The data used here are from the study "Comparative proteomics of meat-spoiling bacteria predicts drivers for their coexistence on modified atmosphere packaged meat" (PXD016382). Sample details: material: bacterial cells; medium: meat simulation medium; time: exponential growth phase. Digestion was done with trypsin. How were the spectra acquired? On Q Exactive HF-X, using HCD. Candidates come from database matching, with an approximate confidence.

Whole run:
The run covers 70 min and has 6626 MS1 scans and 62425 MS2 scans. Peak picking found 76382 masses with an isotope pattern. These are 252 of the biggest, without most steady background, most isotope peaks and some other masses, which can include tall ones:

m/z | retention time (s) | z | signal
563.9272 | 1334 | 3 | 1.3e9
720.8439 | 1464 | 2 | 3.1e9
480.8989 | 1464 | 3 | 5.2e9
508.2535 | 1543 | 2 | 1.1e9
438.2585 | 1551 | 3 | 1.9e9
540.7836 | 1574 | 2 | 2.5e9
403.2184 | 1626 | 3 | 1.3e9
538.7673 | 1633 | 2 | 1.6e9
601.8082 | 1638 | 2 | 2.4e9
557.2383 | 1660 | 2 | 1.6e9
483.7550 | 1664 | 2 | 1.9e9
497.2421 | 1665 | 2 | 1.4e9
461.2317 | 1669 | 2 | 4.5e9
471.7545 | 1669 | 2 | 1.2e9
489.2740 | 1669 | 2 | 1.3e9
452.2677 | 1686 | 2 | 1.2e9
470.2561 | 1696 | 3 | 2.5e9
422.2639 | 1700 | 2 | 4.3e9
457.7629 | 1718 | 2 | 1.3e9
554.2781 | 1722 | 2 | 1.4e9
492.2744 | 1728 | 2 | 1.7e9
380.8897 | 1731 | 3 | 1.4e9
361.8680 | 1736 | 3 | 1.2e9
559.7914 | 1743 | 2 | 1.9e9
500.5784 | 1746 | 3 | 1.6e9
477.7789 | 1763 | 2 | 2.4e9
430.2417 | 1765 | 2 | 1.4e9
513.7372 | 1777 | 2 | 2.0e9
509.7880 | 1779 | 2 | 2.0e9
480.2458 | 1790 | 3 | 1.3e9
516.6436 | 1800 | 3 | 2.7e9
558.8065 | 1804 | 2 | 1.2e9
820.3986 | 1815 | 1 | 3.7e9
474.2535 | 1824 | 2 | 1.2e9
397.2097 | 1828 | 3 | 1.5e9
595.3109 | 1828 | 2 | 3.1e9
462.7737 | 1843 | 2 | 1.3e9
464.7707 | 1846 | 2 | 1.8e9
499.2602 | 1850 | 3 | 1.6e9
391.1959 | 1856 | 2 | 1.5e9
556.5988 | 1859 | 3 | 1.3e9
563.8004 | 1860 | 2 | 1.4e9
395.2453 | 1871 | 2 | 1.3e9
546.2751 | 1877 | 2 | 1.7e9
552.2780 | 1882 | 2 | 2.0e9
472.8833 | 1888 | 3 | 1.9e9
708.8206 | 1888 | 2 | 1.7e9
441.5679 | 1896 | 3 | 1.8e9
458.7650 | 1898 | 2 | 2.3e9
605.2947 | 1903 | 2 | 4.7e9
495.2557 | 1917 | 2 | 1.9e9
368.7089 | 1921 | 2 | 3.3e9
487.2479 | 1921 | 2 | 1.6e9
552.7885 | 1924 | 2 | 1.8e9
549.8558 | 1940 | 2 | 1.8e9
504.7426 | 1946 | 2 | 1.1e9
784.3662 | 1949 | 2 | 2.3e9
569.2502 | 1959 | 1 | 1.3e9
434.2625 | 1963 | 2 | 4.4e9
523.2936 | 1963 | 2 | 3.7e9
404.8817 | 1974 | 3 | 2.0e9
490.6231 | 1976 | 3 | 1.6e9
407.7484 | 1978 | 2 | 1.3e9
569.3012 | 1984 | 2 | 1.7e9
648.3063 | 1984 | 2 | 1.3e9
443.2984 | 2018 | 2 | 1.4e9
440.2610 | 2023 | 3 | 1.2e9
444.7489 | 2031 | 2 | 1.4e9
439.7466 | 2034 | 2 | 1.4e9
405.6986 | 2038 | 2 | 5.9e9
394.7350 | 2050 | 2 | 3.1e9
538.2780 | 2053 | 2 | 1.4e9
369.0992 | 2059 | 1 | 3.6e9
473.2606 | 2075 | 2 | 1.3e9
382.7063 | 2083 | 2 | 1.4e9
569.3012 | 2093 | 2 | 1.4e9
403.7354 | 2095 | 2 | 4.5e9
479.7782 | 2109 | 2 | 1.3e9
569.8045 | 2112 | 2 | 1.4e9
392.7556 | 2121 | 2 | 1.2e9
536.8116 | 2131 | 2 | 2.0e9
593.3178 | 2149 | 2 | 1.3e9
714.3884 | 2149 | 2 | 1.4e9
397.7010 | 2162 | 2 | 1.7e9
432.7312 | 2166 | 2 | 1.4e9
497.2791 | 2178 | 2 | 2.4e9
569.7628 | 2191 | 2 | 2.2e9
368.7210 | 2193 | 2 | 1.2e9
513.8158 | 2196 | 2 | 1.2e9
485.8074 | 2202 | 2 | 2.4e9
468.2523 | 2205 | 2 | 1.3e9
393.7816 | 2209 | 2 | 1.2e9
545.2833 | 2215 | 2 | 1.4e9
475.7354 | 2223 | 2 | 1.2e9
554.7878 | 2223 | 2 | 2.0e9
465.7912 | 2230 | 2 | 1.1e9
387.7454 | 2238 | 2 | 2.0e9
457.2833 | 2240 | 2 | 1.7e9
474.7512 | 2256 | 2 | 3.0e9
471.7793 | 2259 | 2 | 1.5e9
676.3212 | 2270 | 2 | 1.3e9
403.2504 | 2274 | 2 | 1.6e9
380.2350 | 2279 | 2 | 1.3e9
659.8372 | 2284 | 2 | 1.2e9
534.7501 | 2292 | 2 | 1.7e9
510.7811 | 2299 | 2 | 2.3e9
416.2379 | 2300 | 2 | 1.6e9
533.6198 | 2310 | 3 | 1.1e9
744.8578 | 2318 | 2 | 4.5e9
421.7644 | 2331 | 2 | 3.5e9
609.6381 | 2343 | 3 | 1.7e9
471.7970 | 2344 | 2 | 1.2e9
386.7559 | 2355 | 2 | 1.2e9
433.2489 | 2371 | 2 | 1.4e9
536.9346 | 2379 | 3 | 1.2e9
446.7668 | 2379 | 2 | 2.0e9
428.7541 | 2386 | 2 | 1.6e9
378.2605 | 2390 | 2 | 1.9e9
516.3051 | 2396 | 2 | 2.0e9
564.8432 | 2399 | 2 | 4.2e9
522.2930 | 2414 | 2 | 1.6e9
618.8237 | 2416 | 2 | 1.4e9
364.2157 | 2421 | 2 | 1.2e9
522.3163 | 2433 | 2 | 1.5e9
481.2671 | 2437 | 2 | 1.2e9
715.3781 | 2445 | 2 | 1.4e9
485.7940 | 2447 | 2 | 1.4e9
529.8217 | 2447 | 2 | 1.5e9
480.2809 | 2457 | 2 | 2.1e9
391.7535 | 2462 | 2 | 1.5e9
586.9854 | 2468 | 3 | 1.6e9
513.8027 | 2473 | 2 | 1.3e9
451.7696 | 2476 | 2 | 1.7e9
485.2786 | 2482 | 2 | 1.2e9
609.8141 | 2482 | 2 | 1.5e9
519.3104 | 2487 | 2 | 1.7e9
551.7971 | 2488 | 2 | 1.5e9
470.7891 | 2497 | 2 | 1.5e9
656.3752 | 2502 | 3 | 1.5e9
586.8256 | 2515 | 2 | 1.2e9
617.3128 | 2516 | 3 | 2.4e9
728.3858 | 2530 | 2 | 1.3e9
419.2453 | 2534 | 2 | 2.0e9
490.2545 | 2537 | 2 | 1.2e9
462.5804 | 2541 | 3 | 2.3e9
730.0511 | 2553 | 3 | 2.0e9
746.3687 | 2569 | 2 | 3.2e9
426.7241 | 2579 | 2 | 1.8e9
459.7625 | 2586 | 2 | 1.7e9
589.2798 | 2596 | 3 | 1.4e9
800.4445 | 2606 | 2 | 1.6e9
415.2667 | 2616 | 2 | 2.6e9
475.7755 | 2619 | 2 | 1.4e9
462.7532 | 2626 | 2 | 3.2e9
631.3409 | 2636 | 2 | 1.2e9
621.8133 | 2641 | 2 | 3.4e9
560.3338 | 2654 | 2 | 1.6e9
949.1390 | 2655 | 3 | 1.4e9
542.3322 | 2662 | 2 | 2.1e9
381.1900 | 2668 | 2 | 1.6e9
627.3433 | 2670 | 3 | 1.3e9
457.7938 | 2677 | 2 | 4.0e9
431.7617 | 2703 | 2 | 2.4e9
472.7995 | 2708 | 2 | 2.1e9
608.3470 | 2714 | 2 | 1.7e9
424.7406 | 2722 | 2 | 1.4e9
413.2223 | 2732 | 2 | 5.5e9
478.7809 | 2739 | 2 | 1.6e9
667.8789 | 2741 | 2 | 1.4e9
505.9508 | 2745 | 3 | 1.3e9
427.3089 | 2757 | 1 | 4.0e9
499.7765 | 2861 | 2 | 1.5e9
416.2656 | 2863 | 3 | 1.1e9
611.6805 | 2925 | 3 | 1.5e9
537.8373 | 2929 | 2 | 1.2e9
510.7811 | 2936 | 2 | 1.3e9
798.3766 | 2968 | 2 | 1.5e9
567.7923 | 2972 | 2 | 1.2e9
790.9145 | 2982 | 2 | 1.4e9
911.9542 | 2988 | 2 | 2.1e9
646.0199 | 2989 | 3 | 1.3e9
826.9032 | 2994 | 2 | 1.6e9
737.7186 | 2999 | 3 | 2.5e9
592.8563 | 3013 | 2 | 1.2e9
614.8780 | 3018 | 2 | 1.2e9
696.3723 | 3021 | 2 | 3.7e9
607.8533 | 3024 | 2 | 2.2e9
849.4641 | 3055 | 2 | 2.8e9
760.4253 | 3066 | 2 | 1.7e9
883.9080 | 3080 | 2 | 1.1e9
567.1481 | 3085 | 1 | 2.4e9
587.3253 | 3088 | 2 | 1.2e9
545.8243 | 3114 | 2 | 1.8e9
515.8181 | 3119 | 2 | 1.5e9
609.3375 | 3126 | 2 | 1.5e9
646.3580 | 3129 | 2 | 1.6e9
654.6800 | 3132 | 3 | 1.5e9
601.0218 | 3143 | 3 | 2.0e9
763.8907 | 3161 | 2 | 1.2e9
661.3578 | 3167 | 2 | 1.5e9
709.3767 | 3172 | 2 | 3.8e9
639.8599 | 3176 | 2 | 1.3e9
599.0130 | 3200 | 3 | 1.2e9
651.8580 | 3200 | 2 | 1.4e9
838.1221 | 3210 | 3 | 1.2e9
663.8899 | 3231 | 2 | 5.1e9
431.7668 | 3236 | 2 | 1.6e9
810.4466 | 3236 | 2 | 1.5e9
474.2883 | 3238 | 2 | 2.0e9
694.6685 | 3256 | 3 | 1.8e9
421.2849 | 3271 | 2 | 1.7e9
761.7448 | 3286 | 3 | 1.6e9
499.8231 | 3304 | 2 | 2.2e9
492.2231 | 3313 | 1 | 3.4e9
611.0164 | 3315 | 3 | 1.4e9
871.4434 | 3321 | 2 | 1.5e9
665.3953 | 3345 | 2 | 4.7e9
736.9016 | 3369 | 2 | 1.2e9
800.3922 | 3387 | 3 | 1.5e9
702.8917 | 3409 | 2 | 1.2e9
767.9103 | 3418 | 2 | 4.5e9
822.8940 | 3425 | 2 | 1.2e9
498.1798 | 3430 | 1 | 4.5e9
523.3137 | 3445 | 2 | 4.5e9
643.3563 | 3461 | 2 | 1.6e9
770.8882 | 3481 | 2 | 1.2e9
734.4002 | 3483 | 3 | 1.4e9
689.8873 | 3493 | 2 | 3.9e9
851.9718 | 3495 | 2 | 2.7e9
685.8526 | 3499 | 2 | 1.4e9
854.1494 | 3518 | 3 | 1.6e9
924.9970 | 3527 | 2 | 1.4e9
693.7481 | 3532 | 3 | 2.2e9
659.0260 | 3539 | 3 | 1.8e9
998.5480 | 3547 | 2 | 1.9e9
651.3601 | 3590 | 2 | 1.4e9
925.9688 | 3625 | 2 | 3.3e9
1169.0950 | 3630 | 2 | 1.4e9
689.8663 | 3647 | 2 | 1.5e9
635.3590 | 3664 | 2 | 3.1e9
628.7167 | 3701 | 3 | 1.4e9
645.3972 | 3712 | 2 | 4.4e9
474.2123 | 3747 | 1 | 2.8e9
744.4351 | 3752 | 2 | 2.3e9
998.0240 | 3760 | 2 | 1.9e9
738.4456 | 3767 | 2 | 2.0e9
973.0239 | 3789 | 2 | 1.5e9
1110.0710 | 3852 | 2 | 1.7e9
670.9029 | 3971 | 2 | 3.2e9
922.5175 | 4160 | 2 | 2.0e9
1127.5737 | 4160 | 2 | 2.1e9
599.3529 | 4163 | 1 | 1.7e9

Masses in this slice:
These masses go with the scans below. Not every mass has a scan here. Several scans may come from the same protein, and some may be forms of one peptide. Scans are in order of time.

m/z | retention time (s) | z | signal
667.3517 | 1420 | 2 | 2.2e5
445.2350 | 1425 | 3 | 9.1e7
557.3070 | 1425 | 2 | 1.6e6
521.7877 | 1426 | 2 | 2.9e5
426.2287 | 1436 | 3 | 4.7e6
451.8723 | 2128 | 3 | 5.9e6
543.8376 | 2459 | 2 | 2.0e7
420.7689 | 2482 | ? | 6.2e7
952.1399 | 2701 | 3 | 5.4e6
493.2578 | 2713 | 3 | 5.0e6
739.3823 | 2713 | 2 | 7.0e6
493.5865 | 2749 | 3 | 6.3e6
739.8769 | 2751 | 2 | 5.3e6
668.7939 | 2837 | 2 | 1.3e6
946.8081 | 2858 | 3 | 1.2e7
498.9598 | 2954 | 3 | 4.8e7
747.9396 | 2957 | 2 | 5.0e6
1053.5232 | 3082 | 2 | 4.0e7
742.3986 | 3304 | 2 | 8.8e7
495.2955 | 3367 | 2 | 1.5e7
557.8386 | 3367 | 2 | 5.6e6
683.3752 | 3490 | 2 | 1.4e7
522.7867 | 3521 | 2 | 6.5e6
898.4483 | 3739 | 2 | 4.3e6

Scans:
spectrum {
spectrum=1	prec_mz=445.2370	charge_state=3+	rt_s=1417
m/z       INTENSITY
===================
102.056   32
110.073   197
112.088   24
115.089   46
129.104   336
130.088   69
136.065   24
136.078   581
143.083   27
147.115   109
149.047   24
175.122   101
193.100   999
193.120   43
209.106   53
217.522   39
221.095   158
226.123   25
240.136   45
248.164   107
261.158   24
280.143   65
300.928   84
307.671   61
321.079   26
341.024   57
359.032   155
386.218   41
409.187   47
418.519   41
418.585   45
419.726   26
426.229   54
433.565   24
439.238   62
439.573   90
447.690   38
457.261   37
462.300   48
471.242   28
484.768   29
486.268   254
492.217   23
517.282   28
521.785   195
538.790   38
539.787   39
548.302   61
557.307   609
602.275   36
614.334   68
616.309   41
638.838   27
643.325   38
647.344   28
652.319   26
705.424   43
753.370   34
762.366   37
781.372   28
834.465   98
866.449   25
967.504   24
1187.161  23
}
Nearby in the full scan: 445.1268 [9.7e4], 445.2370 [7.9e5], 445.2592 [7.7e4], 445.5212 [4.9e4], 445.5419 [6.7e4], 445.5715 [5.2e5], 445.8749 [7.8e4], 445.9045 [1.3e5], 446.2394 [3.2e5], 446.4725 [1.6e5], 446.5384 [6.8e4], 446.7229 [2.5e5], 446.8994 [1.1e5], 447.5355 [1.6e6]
Sequence: GYAAHEKDTLTK 0.99
Protein: LemA family protein (RAK27_03005, A0AAW9JZN5)
Fragment ions:
mz,ion
102.056,imm. E
110.073,imm. H
115.089,int(AA-CO)
129.104,y1-H2O
130.088,y1-NH3
136.078,imm. Y
143.083,int(AA)
147.115,y1
193.100,a2
209.106,int(AH)
221.095,b2
248.164,y2
280.143,int(AAH)
409.187,int(AAHE)
426.229,y11+++
462.300,y4
486.268,y8++
521.785,y9++
548.302,y10-H2O++
557.307,y10++
638.838,y11++
705.424,y6
834.465,y7

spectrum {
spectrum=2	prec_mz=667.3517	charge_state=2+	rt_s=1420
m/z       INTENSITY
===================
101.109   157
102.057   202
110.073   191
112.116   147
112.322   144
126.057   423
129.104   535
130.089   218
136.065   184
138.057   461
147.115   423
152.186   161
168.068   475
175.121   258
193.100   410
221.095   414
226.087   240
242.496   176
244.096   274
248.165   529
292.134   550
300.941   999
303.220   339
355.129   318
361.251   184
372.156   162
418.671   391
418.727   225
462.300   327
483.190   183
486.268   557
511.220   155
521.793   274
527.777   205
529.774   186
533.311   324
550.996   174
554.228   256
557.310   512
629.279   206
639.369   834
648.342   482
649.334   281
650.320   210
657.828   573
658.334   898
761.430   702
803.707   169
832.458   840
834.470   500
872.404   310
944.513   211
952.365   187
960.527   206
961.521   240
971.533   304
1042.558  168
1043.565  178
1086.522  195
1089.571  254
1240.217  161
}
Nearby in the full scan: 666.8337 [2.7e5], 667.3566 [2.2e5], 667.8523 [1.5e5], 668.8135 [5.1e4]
Same neutral mass as scan 1, in a different charge state and at about the same time. Recurring here: that scan's b2, y1, y2, y4, y7, y8++, y9++ and y10++.
Sequence: GYAAHEKDTLTK 0.99
Protein: LemA family protein (RAK27_03005, A0AAW9JZN5)
Fragment ions:
mz,ion
101.109,imm. K
102.057,imm. E
110.073,imm. H
129.104,y1-H2O
130.089,y1-NH3
147.115,y1
193.100,a2
221.095,b2
248.165,y2
292.134,b3
361.251,y3
462.300,y4
486.268,y8++
521.793,y9++
557.310,y10++
629.279,b6
834.470,y7
872.404,b8
971.533,y8

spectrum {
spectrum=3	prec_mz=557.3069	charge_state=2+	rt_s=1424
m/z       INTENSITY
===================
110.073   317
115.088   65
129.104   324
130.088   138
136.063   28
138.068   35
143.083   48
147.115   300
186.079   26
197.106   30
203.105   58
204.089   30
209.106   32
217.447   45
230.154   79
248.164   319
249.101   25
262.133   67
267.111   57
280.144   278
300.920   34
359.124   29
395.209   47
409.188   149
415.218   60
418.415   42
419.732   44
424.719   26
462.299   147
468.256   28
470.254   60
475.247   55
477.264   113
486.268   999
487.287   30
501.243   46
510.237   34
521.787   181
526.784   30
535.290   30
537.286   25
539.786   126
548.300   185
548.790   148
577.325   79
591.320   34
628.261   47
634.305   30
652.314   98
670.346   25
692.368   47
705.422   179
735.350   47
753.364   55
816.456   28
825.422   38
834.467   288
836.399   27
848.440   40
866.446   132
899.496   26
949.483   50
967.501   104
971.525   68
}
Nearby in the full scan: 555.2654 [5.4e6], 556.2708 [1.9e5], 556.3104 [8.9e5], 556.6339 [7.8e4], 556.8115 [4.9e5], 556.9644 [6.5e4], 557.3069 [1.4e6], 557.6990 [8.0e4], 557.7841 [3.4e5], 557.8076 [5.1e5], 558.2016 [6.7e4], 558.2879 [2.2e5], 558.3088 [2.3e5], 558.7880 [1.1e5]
Against scan 2, the neutral mass is about 220.09 Da lighter. Shared peaks include that scan's y1, y2, y4, y7, y8, y8++ and y9++. Shifted by that mass: that scan's b6 to 409.188 (b4 here), b8 to 652.314 (b6 here).
Sequence: AAHEKDTLTK 0.99
Protein: LemA family protein (RAK27_03005, A0AAW9JZN5)
Fragment ions:
mz,ion
110.073,imm. H
115.088,a2
129.104,y1-H2O
130.088,y1-NH3
143.083,b2
147.115,y1
209.106,int(AH)
230.154,y2-H2O
248.164,y2
249.101,int(HE-H2O)
262.133,b3-H2O
267.111,int(HE)
280.144,b3
395.209,int(HEK)
409.188,b4
424.719,b8-H2O++
462.299,y4
475.247,b9-H2O++
477.264,y8-H2O++
486.268,y8++
510.237,int(HEKD)
521.787,y9++
537.286,b5
548.300,p-H2O++
548.790,p-NH3++
577.325,y5
634.305,b6-H2O
652.314,b6
705.422,y6
735.350,b7-H2O
753.364,b7
816.456,y7-H2O
834.467,y7
848.440,b8-H2O
866.446,b8
949.483,b9-H2O
967.501,b9
971.525,y8

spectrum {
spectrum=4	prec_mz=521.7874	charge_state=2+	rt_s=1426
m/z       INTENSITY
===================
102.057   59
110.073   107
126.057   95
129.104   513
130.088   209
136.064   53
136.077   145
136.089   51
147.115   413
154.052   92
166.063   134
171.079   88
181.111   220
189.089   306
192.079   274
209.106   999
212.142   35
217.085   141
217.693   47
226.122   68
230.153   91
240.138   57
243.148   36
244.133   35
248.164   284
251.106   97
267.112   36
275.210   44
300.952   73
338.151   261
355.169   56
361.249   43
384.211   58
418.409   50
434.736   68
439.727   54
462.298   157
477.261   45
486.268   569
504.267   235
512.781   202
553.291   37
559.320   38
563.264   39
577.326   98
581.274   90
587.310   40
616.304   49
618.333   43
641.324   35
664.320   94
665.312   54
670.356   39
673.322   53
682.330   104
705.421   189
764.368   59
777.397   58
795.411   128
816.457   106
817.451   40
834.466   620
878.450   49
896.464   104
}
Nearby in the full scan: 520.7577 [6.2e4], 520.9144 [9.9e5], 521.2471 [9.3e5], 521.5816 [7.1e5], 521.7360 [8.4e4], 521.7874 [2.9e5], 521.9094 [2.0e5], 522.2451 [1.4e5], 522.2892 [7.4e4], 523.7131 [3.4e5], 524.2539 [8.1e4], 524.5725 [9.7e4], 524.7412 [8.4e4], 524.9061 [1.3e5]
Against scan 3, this peptide measures about 71.04 Da lighter. The two peak together, so the shorter may have broken off the longer in the ion source. Shared peaks include that scan's y1, y2, y4, y5, y6, y7 and y8++. Shifted by that mass: that scan's b3 to 209.106 (b2 here), b4 to 338.151 (b3 here), b6 to 581.274 (b5 here), b7 to 682.330 (b6 here), b8 to 795.411 (b7 here).
Sequence: AHEKDTLTK 0.99
Protein: LemA family protein (RAK27_03005, A0AAW9JZN5)
Fragment ions:
mz,ion
102.057,imm. E
110.073,imm. H
129.104,y1-H2O
130.088,y1-NH3
147.115,y1
181.111,a2
189.089,int(DT-CO)
209.106,b2
217.085,int(DT)
230.153,y2-H2O
244.133,int(KD)
248.164,y2
267.112,int(HE)
338.151,b3
361.249,y3
439.727,b8-H2O++
462.298,y4
477.261,y8-H2O++
486.268,y8++
512.781,p-H2O++
559.320,y5-H2O
563.264,b5-H2O
577.326,y5
581.274,b5
664.320,b6-H2O
682.330,b6
705.421,y6
777.397,b7-H2O
795.411,b7
816.457,y7-H2O
834.466,y7
878.450,b8-H2O
896.464,b8

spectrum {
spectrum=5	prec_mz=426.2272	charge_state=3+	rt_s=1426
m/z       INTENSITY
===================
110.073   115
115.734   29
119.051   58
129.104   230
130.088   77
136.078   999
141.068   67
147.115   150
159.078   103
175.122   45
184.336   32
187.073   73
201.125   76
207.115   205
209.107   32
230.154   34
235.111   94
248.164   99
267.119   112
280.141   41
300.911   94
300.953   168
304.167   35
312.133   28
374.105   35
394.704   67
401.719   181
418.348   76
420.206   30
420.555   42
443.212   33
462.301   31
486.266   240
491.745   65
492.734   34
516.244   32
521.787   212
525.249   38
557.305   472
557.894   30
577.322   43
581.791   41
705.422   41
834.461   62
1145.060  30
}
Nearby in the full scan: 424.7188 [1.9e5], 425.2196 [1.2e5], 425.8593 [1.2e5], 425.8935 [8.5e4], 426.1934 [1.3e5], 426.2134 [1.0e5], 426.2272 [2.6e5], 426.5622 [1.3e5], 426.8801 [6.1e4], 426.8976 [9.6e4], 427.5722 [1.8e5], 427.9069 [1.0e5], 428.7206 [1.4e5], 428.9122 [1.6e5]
Relative to scan 2, this peptide measures about 57.03 Da lighter. Shared peaks include scan 2's y1, y2, y4, y7, y8++, y9++ and y10++. Shifted by that mass: scan 2's b3 to 235.111 (b2 here).
Sequence: YAAHEKDTLTK 0.99
Protein: LemA family protein (RAK27_03005, A0AAW9JZN5)
Fragment ions:
mz,ion
110.073,imm. H
129.104,y1-H2O
130.088,y1-NH3
136.078,imm. Y
147.115,y1
207.115,a2
209.107,int(AH)
230.154,y2-H2O
235.111,b2
248.164,y2
420.555,p-NH3+++
443.212,b4
462.301,y4
486.266,y8++
521.787,y9++
557.305,y10++
577.322,y5
705.422,y6
834.461,y7

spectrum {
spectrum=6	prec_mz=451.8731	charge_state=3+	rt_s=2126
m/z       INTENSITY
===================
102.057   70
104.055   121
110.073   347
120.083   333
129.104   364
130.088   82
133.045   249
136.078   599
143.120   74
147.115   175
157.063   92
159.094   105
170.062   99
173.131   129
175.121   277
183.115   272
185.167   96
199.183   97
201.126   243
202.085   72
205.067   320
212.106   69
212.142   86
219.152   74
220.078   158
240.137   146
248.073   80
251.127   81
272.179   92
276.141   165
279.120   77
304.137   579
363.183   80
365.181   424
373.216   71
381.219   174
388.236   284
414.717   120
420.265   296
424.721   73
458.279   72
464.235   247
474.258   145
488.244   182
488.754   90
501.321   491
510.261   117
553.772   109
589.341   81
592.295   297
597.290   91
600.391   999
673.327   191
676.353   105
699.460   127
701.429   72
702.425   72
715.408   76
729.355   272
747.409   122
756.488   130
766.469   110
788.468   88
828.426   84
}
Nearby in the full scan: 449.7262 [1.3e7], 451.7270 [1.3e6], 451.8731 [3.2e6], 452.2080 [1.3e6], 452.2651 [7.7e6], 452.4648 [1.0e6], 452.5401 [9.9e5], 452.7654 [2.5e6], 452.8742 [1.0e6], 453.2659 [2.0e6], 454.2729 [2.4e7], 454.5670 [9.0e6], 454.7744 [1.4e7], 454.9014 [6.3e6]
Sequence: C(+57.02)SMFVHQTMGR 0.99
Protein: NAD(P)/FAD-dependent oxidoreductase (RAK27_01100, A0AAW9JRN5)
Fragment ions:
mz,ion
104.055,imm. M
110.073,imm. H
120.083,imm. F
133.045,a1
175.121,y1
220.078,a2
248.073,b2
363.183,y3
365.181,y6++
414.717,y7++
464.235,y4
553.772,y9++
592.295,y5
597.290,y10++
729.355,y6
828.426,y7
Probably co-isolated: M(+15.99)GVVLAAAR [z=2] - b2 205.067, b3 304.137, y4 388.236, y5 501.321, y6 600.391, y7 699.460, y8 756.488

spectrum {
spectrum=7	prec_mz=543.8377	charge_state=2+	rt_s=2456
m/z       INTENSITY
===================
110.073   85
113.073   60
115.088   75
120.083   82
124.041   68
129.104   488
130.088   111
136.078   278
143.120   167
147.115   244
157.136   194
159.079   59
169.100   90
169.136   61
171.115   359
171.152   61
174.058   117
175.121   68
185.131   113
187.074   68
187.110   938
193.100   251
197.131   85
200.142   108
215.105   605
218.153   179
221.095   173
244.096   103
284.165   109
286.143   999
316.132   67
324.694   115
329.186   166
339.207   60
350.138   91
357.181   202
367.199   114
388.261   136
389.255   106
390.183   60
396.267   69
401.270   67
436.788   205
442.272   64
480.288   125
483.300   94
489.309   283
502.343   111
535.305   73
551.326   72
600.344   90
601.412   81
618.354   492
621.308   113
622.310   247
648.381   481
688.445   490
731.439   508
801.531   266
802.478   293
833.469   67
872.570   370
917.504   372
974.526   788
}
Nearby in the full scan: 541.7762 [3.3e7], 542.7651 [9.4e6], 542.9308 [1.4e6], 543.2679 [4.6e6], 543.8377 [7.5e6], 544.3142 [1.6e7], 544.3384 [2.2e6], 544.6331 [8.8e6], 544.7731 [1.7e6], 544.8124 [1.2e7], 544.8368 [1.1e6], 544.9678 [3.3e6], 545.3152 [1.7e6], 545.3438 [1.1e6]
Sequence: DVALSVLNKK 0.99
Protein: NAD(P)/FAD-dependent oxidoreductase (RAK27_01100, A0AAW9JRN5)
Fragment ions:
mz,ion
129.104,y1-H2O
130.088,y1-NH3
147.115,y1
187.110,a2
215.105,b2
286.143,b3
389.255,y3
401.270,y7++
436.788,y8++
502.343,y4
601.412,y5
688.445,y6
801.531,y7
872.570,y8
Probably co-isolated: LGDALETGIAK [z=2] - b2 171.115, y2 218.153, b4 357.181, y4 388.261, y5 489.309, y6 618.354, y7 731.439, y8 802.478, y9 917.504, y10 974.526

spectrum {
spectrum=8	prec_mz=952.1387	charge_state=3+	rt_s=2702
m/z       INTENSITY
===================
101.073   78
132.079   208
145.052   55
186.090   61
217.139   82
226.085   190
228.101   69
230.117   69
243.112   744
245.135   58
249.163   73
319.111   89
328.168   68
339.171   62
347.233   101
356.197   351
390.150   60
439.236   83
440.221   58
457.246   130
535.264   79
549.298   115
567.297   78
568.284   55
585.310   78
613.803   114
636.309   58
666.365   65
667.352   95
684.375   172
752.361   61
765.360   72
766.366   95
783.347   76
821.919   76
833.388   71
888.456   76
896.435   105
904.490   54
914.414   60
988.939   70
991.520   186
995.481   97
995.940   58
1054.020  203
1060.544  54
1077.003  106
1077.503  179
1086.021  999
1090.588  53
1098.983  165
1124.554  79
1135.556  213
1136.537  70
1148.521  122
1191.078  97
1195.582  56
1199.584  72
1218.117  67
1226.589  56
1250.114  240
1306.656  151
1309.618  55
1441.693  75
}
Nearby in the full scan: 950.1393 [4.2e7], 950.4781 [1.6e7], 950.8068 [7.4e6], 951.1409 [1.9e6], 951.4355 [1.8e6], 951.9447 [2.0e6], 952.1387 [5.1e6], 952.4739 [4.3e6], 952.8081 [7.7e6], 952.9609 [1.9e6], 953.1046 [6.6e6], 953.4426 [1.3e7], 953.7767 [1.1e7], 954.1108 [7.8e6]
Sequence: NQLTQVPAGNHEEAM(+15.99)QVSNQISDSLK 0.90
Protein: LemA family protein (RAK27_03005, A0AAW9JZN5)
Fragment ions:
mz,ion
101.073,imm. Q
226.085,b2-NH3
230.117,int(TQ)
243.112,b2
339.171,b3-NH3
347.233,y3
356.197,b3
439.236,b4-H2O
440.221,b4-NH3
457.246,b4
549.298,y5
567.297,b5-H2O
568.284,b5-NH3
585.310,b5
666.365,b6-H2O
667.352,b6-NH3
684.375,b6
904.490,y8
991.520,y9
1054.020,y20-CH4SO++
1077.003,y20-H2O++
1077.503,y20-NH3++
1086.021,y20++
1090.588,y10
1135.556,y21++
1191.078,y22-NH3++
1199.584,y22++
1218.117,y23-CH4SO++
1250.114,y23++
1306.656,y24++

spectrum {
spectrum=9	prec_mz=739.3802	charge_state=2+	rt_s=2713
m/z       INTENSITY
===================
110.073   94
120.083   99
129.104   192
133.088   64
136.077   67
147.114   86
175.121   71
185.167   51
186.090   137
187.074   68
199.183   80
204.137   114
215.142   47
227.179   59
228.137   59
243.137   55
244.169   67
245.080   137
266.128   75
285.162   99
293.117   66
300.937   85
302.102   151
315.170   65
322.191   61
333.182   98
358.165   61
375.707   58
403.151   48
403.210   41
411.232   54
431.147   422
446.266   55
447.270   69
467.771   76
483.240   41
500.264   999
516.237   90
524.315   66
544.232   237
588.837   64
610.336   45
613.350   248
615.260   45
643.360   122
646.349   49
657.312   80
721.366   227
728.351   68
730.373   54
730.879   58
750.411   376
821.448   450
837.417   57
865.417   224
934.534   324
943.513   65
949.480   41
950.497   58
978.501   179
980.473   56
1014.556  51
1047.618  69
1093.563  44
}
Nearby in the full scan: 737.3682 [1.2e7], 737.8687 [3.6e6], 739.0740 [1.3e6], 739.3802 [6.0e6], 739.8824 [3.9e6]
Sequence: DADEIIAHIPGNGR 0.99
Protein: NAD(P)/FAD-dependent oxidoreductase (RAK27_01100, A0AAW9JRN5)
Fragment ions:
mz,ion
110.073,imm. H
175.121,y1
187.074,b2
199.183,int(II-CO)
215.142,int(EI-CO)
227.179,int(II)
243.137,int(EI)
245.080,int(DE)
302.102,b3
322.191,int(IAH)
358.165,int(DEI)
375.707,y7++
403.151,a4
403.210,y4
411.232,y8++
431.147,b4
467.771,y9++
483.240,y5-NH3
500.264,y5
516.237,a5
524.315,y10++
544.232,b5
588.837,y11++
613.350,y6
646.349,y12++
657.312,b6
728.351,b7
730.373,p-H2O++
730.879,p-H2O++ 13C
750.411,y7
821.448,y8
837.417,a8
865.417,b8
934.534,y9
978.501,b9
1047.618,y10

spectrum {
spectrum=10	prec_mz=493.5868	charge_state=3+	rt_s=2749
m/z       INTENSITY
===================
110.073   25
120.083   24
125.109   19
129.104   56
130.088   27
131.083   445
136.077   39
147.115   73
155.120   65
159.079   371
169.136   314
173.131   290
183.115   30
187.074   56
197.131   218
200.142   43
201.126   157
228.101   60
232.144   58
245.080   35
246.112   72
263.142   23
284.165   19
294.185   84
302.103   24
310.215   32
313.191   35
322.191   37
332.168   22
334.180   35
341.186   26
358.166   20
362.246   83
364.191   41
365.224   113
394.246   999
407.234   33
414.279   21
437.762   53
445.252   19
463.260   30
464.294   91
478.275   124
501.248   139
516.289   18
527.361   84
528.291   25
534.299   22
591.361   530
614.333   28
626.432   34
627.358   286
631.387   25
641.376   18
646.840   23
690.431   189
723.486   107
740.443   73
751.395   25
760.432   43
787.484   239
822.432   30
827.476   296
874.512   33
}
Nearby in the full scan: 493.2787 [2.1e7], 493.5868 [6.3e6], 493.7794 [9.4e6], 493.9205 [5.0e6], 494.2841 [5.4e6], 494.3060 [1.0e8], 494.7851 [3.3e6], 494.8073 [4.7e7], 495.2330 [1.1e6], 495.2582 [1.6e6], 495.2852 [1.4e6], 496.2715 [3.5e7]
Compared with scan 9, this peptide measures about 0.99 Da heavier. Shared peaks include that scan's b2 and b3. Moved by the same mass, divided by the ion's charge: that scan's y5 to 501.248, y6 to 614.333, y7 to 751.395, y8 to 822.432, y12++ to 646.840.
Sequence: DADEIIAHIPGN(+0.98)GR 0.70; alternatively other 0.30
Protein: NAD(P)/FAD-dependent oxidoreductase (RAK27_01100, A0AAW9JRN5), if the peptide is right
Fragment ions:
mz,ion
110.073,imm. H
159.079,a2
187.074,b2
232.144,y2
302.103,b3
501.248,y5
516.289,y10-NH3++
614.333,y6
646.840,y12++
751.395,y7
822.432,y8

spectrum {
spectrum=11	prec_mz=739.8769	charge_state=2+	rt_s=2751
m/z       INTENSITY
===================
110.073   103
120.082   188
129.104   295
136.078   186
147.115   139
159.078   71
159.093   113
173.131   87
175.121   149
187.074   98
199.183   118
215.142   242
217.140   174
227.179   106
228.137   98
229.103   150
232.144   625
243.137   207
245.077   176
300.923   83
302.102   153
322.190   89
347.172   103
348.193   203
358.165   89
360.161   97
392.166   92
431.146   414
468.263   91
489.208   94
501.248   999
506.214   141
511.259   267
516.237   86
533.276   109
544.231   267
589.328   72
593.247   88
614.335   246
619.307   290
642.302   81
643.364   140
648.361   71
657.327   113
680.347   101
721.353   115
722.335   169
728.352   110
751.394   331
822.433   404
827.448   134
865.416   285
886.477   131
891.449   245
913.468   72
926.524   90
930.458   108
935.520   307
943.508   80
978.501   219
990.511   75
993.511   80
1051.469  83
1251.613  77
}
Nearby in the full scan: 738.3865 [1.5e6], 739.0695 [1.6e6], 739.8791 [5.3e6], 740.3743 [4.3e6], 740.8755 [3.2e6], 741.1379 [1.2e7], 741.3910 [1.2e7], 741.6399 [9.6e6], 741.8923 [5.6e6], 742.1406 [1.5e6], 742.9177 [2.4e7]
Compared with scan 9, the neutral mass is about 0.99 Da heavier. Shared peaks include that scan's b2, b3, b4, b5, b7, b8, b9 and y1. Shifted by that mass: that scan's y5 to 501.248, y6 to 614.335, y7 to 751.394, y8 to 822.433, y9 to 935.520.
Sequence: DADEIIAHIPGN(+0.98)GR 0.99
Protein: NAD(P)/FAD-dependent oxidoreductase (RAK27_01100, A0AAW9JRN5)
Fragment ions:
mz,ion
110.073,imm. H
159.078,a2
175.121,y1
187.074,b2
199.183,int(II-CO)
215.142,int(EI-CO)
227.179,int(II)
232.144,y2
243.137,int(EI)
302.102,b3
322.190,int(IAH)
347.172,y3
358.165,int(DEI)
431.146,b4
468.263,y9++
501.248,y5
516.237,a5
544.231,b5
589.328,y11++
614.335,y6
728.352,b7
751.394,y7
822.433,y8
865.416,b8
935.520,y9
978.501,b9

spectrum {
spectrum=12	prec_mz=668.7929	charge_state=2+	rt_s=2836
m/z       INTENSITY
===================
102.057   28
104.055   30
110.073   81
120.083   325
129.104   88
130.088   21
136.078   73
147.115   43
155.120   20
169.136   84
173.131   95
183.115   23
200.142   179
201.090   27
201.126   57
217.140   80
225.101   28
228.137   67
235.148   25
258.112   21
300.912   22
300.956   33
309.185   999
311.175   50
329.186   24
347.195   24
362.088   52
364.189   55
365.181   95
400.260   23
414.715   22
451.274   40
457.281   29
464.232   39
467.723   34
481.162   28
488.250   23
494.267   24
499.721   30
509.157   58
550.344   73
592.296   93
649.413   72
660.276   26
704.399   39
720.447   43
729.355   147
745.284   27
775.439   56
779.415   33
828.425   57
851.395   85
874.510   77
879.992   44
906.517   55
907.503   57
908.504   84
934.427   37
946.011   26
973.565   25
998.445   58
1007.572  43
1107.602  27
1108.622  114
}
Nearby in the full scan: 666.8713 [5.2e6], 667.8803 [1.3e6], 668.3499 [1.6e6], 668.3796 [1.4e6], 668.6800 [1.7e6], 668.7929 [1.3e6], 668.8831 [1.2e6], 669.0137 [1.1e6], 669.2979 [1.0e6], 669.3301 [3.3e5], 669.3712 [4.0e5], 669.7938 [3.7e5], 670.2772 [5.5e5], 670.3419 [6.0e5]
Relative to scan 6, the neutral mass is about 17.03 Da lighter. The peaks in common include that scan's y4, y5, y6, y6++, y7 and y7++.
Sequence: C(+39.99)SMFVHQTMGR 0.65; alternatively other 0.35
Protein: NAD(P)/FAD-dependent oxidoreductase (RAK27_01100, A0AAW9JRN5), if the peptide is right
Fragment ions:
mz,ion
104.055,imm. M
110.073,imm. H
120.083,imm. F
362.088,b3
365.181,y6++
414.715,y7++
464.232,y4
481.162,a4
488.250,y8++
509.157,b4
592.296,y5
660.276,p-NH3++
729.355,y6
745.284,b6
828.425,y7

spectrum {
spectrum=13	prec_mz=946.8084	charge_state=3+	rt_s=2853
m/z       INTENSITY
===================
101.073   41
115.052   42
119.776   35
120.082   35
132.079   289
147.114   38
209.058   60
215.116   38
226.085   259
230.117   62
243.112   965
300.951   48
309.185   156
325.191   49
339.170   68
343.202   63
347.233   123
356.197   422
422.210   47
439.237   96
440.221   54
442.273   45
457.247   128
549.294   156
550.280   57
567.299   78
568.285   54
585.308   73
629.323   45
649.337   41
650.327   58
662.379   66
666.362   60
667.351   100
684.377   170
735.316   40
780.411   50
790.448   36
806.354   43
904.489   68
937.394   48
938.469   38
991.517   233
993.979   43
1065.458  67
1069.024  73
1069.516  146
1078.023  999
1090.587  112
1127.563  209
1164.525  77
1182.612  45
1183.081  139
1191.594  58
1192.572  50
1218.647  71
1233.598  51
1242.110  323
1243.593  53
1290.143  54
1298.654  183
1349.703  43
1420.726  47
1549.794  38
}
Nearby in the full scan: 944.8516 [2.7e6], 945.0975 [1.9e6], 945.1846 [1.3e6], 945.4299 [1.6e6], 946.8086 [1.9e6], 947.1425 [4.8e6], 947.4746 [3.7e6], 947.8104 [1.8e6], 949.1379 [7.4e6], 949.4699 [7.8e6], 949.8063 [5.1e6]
Against scan 8, the neutral mass is about 15.99 Da lighter. Shared peaks include that scan's b4, b5, b6, y3, y5, y8, y9 and y10. Moved by the same mass, divided by the ion's charge: that scan's y20++ to 1078.023, y21++ to 1127.563, y22++ to 1191.594, y23++ to 1242.110, y24++ to 1298.654.
Sequence: NQLTQVPAGNHEEAMQVSNQISDSLK 0.99
Protein: LemA family protein (RAK27_03005, A0AAW9JZN5)
Fragment ions:
mz,ion
101.073,imm. Q
147.114,y1
215.116,a2
226.085,b2-NH3
230.117,int(TQ)
243.112,b2
325.191,int(QVP)
339.170,b3-NH3
343.202,int(QLT)
347.233,y3
356.197,b3
439.237,b4-H2O
440.221,b4-NH3
442.273,int(LTQV)
457.247,b4
549.294,y5
567.299,b5-H2O
568.285,b5-NH3
585.308,b5
662.379,y6
666.362,b6-H2O
667.351,b6-NH3
684.377,b6
790.448,y7
904.489,y8
991.517,y9
993.979,y18++
1069.024,y20-H2O++
1069.516,y20-NH3++
1078.023,y20++
1090.587,y10
1127.563,y21++
1183.081,y22-NH3++
1191.594,y22++
1218.647,y11
1233.598,y23-NH3++
1242.110,y23++
1290.143,y24-NH3++
1298.654,y24++
1420.726,y13

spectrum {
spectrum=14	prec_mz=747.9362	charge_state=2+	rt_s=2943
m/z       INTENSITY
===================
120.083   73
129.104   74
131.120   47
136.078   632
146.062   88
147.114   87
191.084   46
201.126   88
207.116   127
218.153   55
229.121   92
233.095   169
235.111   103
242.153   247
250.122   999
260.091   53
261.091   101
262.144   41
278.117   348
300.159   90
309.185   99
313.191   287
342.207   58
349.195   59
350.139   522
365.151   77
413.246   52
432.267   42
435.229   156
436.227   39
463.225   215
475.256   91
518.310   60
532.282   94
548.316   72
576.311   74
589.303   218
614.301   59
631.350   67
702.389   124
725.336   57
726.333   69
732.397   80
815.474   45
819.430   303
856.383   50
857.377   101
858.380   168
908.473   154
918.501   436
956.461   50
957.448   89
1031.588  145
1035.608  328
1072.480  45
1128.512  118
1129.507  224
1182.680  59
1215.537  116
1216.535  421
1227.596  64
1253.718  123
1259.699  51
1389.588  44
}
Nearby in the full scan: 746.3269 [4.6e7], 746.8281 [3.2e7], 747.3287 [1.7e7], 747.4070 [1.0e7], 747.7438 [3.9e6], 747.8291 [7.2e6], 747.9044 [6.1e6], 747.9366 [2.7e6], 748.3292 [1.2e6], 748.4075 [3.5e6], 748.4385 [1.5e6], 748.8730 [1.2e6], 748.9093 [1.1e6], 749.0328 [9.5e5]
Sequence: IQAFPSNIVAGIHK 0.90
Protein: LemA family protein (RAK27_03005, A0AAW9JZN5)
Fragment ions:
mz,ion
120.083,imm. F
129.104,y1-H2O
147.114,y1
242.153,b2
313.191,b3
518.310,y10++
1035.608,y10
1182.680,y11
1253.718,y12
Probably co-isolated: YADLIVSTGVNVDK [z=2] - b2 235.111, y2 262.144, b3 350.139, b4 463.225, y4 475.256, b5 576.311, y6 631.350, y7 732.397, y8 819.430, y9 918.501, y10 1031.588, y12 1259.699

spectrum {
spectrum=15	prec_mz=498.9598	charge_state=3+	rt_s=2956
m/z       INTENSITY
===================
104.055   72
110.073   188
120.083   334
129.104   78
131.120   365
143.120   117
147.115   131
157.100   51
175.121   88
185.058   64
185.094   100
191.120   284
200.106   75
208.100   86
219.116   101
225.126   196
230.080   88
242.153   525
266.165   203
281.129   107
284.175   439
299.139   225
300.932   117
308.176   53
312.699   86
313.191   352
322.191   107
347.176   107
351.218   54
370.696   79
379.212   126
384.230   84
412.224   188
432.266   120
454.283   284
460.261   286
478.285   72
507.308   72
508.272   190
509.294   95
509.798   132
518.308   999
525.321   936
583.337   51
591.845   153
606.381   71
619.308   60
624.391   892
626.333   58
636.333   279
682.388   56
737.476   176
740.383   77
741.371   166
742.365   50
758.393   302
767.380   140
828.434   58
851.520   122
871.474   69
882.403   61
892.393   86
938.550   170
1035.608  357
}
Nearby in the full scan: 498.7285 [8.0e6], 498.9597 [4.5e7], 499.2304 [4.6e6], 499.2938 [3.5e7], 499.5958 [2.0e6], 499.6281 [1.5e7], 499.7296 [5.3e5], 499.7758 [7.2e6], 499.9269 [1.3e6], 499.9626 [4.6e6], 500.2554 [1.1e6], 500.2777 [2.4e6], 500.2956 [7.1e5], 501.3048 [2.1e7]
The same neutral mass as scan 14, at another charge and at about the same time. Recurring here: that scan's b2, b3, y1, y10 and y10++.
Sequence: IQAFPSNIVAGIHK 0.99
Protein: LemA family protein (RAK27_03005, A0AAW9JZN5)
Fragment ions:
mz,ion
110.073,imm. H
120.083,imm. F
129.104,y1-H2O
147.115,y1
157.100,int(PS-CO)
185.094,int(PS)
191.120,int(AF-CO)
200.106,int(QA)
219.116,int(AF)
225.126,b2-NH3
242.153,b2
266.165,y2-H2O
281.129,int(PSN-H2O)
284.175,y2
299.139,int(PSN)
308.176,int(GIH)
312.699,y6++
313.191,b3
347.176,int(QAF)
379.212,int(AGIH)
412.224,int(PSNI)
432.266,a4
454.283,y4
460.261,b4
509.798,y10-NH3++
518.308,y10++
525.321,y5
591.845,y11++
624.391,y6
626.333,b6-H2O
682.388,y13-H2O++
737.476,y7
740.383,b7-H2O
741.371,b7-NH3
758.393,b7
851.520,y8
871.474,b8
938.550,y9
1035.608,y10

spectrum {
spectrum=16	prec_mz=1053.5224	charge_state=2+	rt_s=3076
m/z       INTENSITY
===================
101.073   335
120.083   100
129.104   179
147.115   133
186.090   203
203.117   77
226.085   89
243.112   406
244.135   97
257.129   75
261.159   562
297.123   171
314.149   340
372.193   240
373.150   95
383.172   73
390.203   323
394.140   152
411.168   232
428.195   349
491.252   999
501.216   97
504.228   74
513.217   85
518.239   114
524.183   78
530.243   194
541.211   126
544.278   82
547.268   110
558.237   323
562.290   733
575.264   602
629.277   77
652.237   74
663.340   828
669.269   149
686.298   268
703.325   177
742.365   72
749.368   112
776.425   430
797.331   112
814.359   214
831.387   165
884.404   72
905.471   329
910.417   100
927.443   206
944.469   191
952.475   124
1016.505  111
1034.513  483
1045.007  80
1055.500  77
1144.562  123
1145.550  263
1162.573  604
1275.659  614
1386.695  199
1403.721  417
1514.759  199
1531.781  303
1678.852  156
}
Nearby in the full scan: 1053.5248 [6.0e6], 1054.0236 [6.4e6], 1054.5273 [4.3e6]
Sequence: ANQNFQQLQEELTATENK 0.99
Protein: LemA family protein (RAK27_03005, A0AAW9JZN5)
Fragment ions:
mz,ion
101.073,imm. Q
120.083,imm. F
129.104,y1-H2O
147.115,y1
186.090,b2
243.112,int(NQ)
244.135,y2-NH3
257.129,int(QQ)
261.159,y2
297.123,b3-NH3
314.149,b3
372.193,y3-H2O
390.203,y3
411.168,b4-NH3
428.195,b4
491.252,y4
504.228,int(NQNF)
518.239,int(QNFQ)
544.278,y5-H2O
547.268,a5
558.237,b5-NH3
562.290,y5
575.264,b5
663.340,y6
686.298,b6-NH3
703.325,b6
776.425,y7
814.359,b7-NH3
831.387,b7
905.471,y8
927.443,b8-NH3
944.469,b8
952.475,y16-NH3++
1016.505,y9-H2O
1034.513,y9
1045.007,p-NH3++
1055.500,b9-NH3
1144.562,y10-H2O
1145.550,y10-NH3
1162.573,y10
1275.659,y11
1386.695,y12-NH3
1403.721,y12
1514.759,y13-NH3
1531.781,y13
1678.852,y14

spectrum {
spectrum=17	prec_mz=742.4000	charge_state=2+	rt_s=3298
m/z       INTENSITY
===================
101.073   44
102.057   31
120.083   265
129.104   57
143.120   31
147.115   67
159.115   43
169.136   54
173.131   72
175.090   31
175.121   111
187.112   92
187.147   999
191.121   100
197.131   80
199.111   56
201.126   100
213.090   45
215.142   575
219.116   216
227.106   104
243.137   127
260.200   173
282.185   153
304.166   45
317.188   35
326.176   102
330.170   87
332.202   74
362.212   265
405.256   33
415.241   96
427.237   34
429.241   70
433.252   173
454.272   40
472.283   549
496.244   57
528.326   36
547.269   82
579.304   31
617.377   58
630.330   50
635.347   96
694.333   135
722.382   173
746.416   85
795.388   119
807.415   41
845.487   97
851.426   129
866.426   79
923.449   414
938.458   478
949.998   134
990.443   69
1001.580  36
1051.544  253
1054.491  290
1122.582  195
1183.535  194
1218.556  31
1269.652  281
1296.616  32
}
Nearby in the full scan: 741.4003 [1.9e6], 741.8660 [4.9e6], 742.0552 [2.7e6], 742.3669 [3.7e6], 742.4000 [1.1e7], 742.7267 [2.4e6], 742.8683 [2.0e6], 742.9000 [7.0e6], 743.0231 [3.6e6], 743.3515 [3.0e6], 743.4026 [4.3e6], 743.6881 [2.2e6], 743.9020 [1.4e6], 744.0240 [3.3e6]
Sequence: TIFALSESYPDLK 0.99
Protein: LemA family protein (RAK27_03005, A0AAW9JZN5)
Fragment ions:
mz,ion
102.057,imm. E
120.083,imm. F
129.104,y1-H2O
147.115,y1
173.131,int(LS-CO)
187.147,a2
191.121,int(FA-CO)
197.131,b2-H2O
201.126,int(LS)
213.090,int(PD)
215.142,b2
219.116,int(FA)
260.200,y2
326.176,int(PDL)
330.170,int(LSE)
332.202,int(IFA)
362.212,b3
405.256,a4
415.241,b4-H2O
433.252,b4
454.272,y4-H2O
472.283,y4
528.326,b5-H2O
635.347,y5
722.382,y6
851.426,y7
938.458,y8
1051.544,y9
1122.582,y10
1269.652,y11
Probably co-isolated: VSIEMGATFGWER [z=2] - y1 175.121, b2 187.112, y2 304.166, b4 429.241, y4 547.269, y6 795.388, y7 866.426, y8 923.449, y9 1054.491, y10 1183.535, y11 1296.616

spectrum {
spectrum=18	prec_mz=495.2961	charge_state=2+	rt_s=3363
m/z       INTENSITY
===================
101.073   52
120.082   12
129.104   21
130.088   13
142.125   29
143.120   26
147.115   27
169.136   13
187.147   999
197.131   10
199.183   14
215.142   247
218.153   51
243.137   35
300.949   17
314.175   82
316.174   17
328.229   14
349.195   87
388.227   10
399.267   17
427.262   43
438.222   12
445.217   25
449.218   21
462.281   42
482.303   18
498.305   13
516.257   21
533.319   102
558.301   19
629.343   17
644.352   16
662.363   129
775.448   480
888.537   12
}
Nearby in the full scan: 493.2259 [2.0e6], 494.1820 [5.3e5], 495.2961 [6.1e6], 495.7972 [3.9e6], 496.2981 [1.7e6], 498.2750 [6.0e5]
Sequence: TILEALMAK 0.99
Protein: NAD(P)/FAD-dependent oxidoreductase (RAK27_01100, A0AAW9JRN5)
Fragment ions:
mz,ion
129.104,y1-H2O
130.088,y1-NH3
147.115,y1
187.147,a2
197.131,b2-H2O
215.142,b2
218.153,y2
243.137,int(LE)
314.175,int(LEA)
316.174,int(ALM)
328.229,b3
349.195,y3
388.227,y7++
427.262,int(ILEA)
445.217,int(EALM)
462.281,y4
533.319,y5
644.352,y6-H2O
662.363,y6
775.448,y7
888.537,y8

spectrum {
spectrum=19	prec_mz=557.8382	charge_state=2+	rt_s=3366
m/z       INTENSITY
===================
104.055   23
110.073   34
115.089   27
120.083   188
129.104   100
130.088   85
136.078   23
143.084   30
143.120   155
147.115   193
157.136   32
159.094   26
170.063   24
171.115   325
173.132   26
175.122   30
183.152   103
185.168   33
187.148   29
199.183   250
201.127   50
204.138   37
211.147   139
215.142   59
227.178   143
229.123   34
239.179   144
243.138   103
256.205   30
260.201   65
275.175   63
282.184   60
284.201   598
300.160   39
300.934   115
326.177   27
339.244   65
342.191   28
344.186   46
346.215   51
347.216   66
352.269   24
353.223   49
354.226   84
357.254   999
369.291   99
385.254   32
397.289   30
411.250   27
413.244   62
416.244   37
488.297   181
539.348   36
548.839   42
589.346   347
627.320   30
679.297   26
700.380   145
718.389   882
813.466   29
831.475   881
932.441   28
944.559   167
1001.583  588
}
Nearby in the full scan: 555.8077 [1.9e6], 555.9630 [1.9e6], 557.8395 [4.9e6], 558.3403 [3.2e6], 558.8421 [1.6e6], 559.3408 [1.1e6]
Sequence: LGLLETMPLK 0.99
Protein: NAD(P)/FAD-dependent oxidoreductase (RAK27_01100, A0AAW9JRN5)
Fragment ions:
mz,ion
104.055,imm. M
129.104,y1-H2O
130.088,y1-NH3
143.120,a2
147.115,y1
171.115,b2
183.152,int(PL-CO)
199.183,int(LL-CO)
211.147,int(PL)
215.142,int(LE-CO)
227.178,int(LL)
243.138,int(LE)
256.205,a3
260.201,y2
284.201,b3
326.177,int(LET-H2O)
339.244,y3-H2O
342.191,int(MPL)
344.186,int(LET)
357.254,y3
369.291,a4
397.289,b4
413.244,int(GLLE)
416.244,y7++
488.297,y4
589.346,y5
700.380,y6-H2O
718.389,y6
813.466,y7-H2O
831.475,y7
944.559,y8
1001.583,y9

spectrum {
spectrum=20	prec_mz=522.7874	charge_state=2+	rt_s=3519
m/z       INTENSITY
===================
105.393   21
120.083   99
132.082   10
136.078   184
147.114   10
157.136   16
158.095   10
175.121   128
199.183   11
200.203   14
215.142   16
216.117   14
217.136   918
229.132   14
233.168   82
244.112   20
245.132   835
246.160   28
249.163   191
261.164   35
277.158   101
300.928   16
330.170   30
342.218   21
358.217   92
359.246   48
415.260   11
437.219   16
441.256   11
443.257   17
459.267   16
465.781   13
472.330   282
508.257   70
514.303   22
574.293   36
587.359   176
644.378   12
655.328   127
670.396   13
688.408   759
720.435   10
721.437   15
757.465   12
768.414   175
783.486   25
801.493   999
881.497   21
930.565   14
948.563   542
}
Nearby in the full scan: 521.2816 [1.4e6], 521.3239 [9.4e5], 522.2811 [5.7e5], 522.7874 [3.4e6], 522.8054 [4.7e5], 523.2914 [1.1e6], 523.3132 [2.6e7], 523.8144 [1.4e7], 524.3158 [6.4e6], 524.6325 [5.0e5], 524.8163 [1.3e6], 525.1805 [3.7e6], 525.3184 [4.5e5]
Sequence: YLLFAFDR 0.99
Protein: NAD(P)/FAD-dependent oxidoreductase (RAK27_01100, A0AAW9JRN5)
Fragment ions:
mz,ion
120.083,imm. F
136.078,imm. Y
158.095,y1-NH3
175.121,y1
249.163,a2
277.158,b2
437.219,y3
441.256,y7++
508.257,y4
655.328,y5
768.414,y6
881.497,y7
Probably co-isolated: PFITDILAR [z=2] - b2 245.132, y2 246.160, b3 358.217, y3 359.246, b4 459.267, y4 472.330, b5 574.293, y5 587.359, y6 688.408, y7 801.493, y8 948.563

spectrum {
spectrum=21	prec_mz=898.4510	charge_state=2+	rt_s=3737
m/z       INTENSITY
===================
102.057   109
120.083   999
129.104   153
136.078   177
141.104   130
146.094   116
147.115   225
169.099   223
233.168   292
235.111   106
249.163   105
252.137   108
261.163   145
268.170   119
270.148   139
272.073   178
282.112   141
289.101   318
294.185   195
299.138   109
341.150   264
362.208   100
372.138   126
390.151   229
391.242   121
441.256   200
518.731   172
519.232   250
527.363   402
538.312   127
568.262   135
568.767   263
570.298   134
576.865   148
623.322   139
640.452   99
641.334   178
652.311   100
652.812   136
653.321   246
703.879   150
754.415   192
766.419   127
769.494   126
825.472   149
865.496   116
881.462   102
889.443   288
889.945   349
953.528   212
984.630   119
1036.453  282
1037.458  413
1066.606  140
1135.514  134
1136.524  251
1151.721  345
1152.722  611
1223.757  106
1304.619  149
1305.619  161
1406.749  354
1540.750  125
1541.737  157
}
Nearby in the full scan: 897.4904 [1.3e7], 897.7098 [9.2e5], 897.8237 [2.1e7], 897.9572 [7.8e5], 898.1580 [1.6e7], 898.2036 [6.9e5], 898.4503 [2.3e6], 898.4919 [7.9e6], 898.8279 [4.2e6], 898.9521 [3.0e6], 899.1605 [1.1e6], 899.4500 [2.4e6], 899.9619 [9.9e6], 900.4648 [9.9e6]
Sequence: QC(+57.02)TPDQIQALAEFFK 0.99
Protein: NAD(P)/FAD-dependent oxidoreductase (RAK27_01100, A0AAW9JRN5)
Fragment ions:
mz,ion
102.057,imm. E
120.083,imm. F
129.104,y1-H2O
147.115,y1
272.073,b2-NH3
289.101,b2
294.185,y2
341.150,int(PDQ)
372.138,b3-H2O
390.151,b3
441.256,y3
570.298,y4
623.322,y5-H2O
641.334,y5
703.879,y12++
889.443,p-H2O++
889.945,p-H2O++ 13C
953.528,y8
1066.606,y9
1406.749,y12
Probably co-isolated: RPEMTYEEVVSFAPATIELPLAVK [z=3] - y5 527.363, y6 640.452, y7 769.494, b8 1036.453, y11 1151.721

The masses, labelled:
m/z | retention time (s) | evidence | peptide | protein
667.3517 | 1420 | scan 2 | GYAAHEKDTLTK | LemA family protein (A0AAW9JZN5)
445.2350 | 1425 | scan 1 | GYAAHEKDTLTK | LemA family protein (A0AAW9JZN5)
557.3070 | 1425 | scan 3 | AAHEKDTLTK | LemA family protein (A0AAW9JZN5)
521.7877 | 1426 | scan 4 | AHEKDTLTK | LemA family protein (A0AAW9JZN5)
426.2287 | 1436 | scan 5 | YAAHEKDTLTK | LemA family protein (A0AAW9JZN5)
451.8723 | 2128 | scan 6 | C(+57.02)SMFVHQTMGR | NAD(P)/FAD-dependent oxidoreductase (A0AAW9JRN5)
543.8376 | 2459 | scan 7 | DVALSVLNKK | NAD(P)/FAD-dependent oxidoreductase (A0AAW9JRN5)
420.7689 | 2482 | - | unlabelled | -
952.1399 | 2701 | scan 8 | NQLTQVPAGNHEEAM(+15.99)QVSNQISDSLK | LemA family protein (A0AAW9JZN5)
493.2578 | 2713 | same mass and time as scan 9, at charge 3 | DADEIIAHIPGNGR | NAD(P)/FAD-dependent oxidoreductase (A0AAW9JRN5)
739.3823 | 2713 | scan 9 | DADEIIAHIPGNGR | NAD(P)/FAD-dependent oxidoreductase (A0AAW9JRN5)
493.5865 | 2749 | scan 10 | DADEIIAHIPGN(+0.98)GR (uncertain) | NAD(P)/FAD-dependent oxidoreductase (A0AAW9JRN5), if the peptide is right
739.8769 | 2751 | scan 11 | DADEIIAHIPGN(+0.98)GR | NAD(P)/FAD-dependent oxidoreductase (A0AAW9JRN5)
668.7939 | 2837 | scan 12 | C(+39.99)SMFVHQTMGR (uncertain) | NAD(P)/FAD-dependent oxidoreductase (A0AAW9JRN5), if the peptide is right
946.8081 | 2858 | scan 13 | NQLTQVPAGNHEEAMQVSNQISDSLK | LemA family protein (A0AAW9JZN5)
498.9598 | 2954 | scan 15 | IQAFPSNIVAGIHK | LemA family protein (A0AAW9JZN5)
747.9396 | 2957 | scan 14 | IQAFPSNIVAGIHK | LemA family protein (A0AAW9JZN5)
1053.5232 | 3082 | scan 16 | ANQNFQQLQEELTATENK | LemA family protein (A0AAW9JZN5)
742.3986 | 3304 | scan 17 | TIFALSESYPDLK | LemA family protein (A0AAW9JZN5)
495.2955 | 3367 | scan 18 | TILEALMAK | NAD(P)/FAD-dependent oxidoreductase (A0AAW9JRN5)
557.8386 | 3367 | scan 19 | LGLLETMPLK | NAD(P)/FAD-dependent oxidoreductase (A0AAW9JRN5)
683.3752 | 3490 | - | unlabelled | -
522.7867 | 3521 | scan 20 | YLLFAFDR | NAD(P)/FAD-dependent oxidoreductase (A0AAW9JRN5)
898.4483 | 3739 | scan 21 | QC(+57.02)TPDQIQALAEFFK | NAD(P)/FAD-dependent oxidoreductase (A0AAW9JRN5)

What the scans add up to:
- Scans 1, 2, 3, 4, 5, 8, 13, 14, 15, 16 and 17: 8 peptides of LemA family protein (RAK27_03005, A0AAW9JZN5). These scans cover residues 58-69, 75-131 and 150-163 of its 184 residues.
- Scans 6, 7, 9, 11, 18, 19, 20 and 21: 7 peptides of NAD(P)/FAD-dependent oxidoreductase (RAK27_01100, A0AAW9JRN5). These scans cover residues 57-70, 112-120, 218-227, 253-263 and 312-344 of its 421 residues. Scans 10 and 12 may belong here too.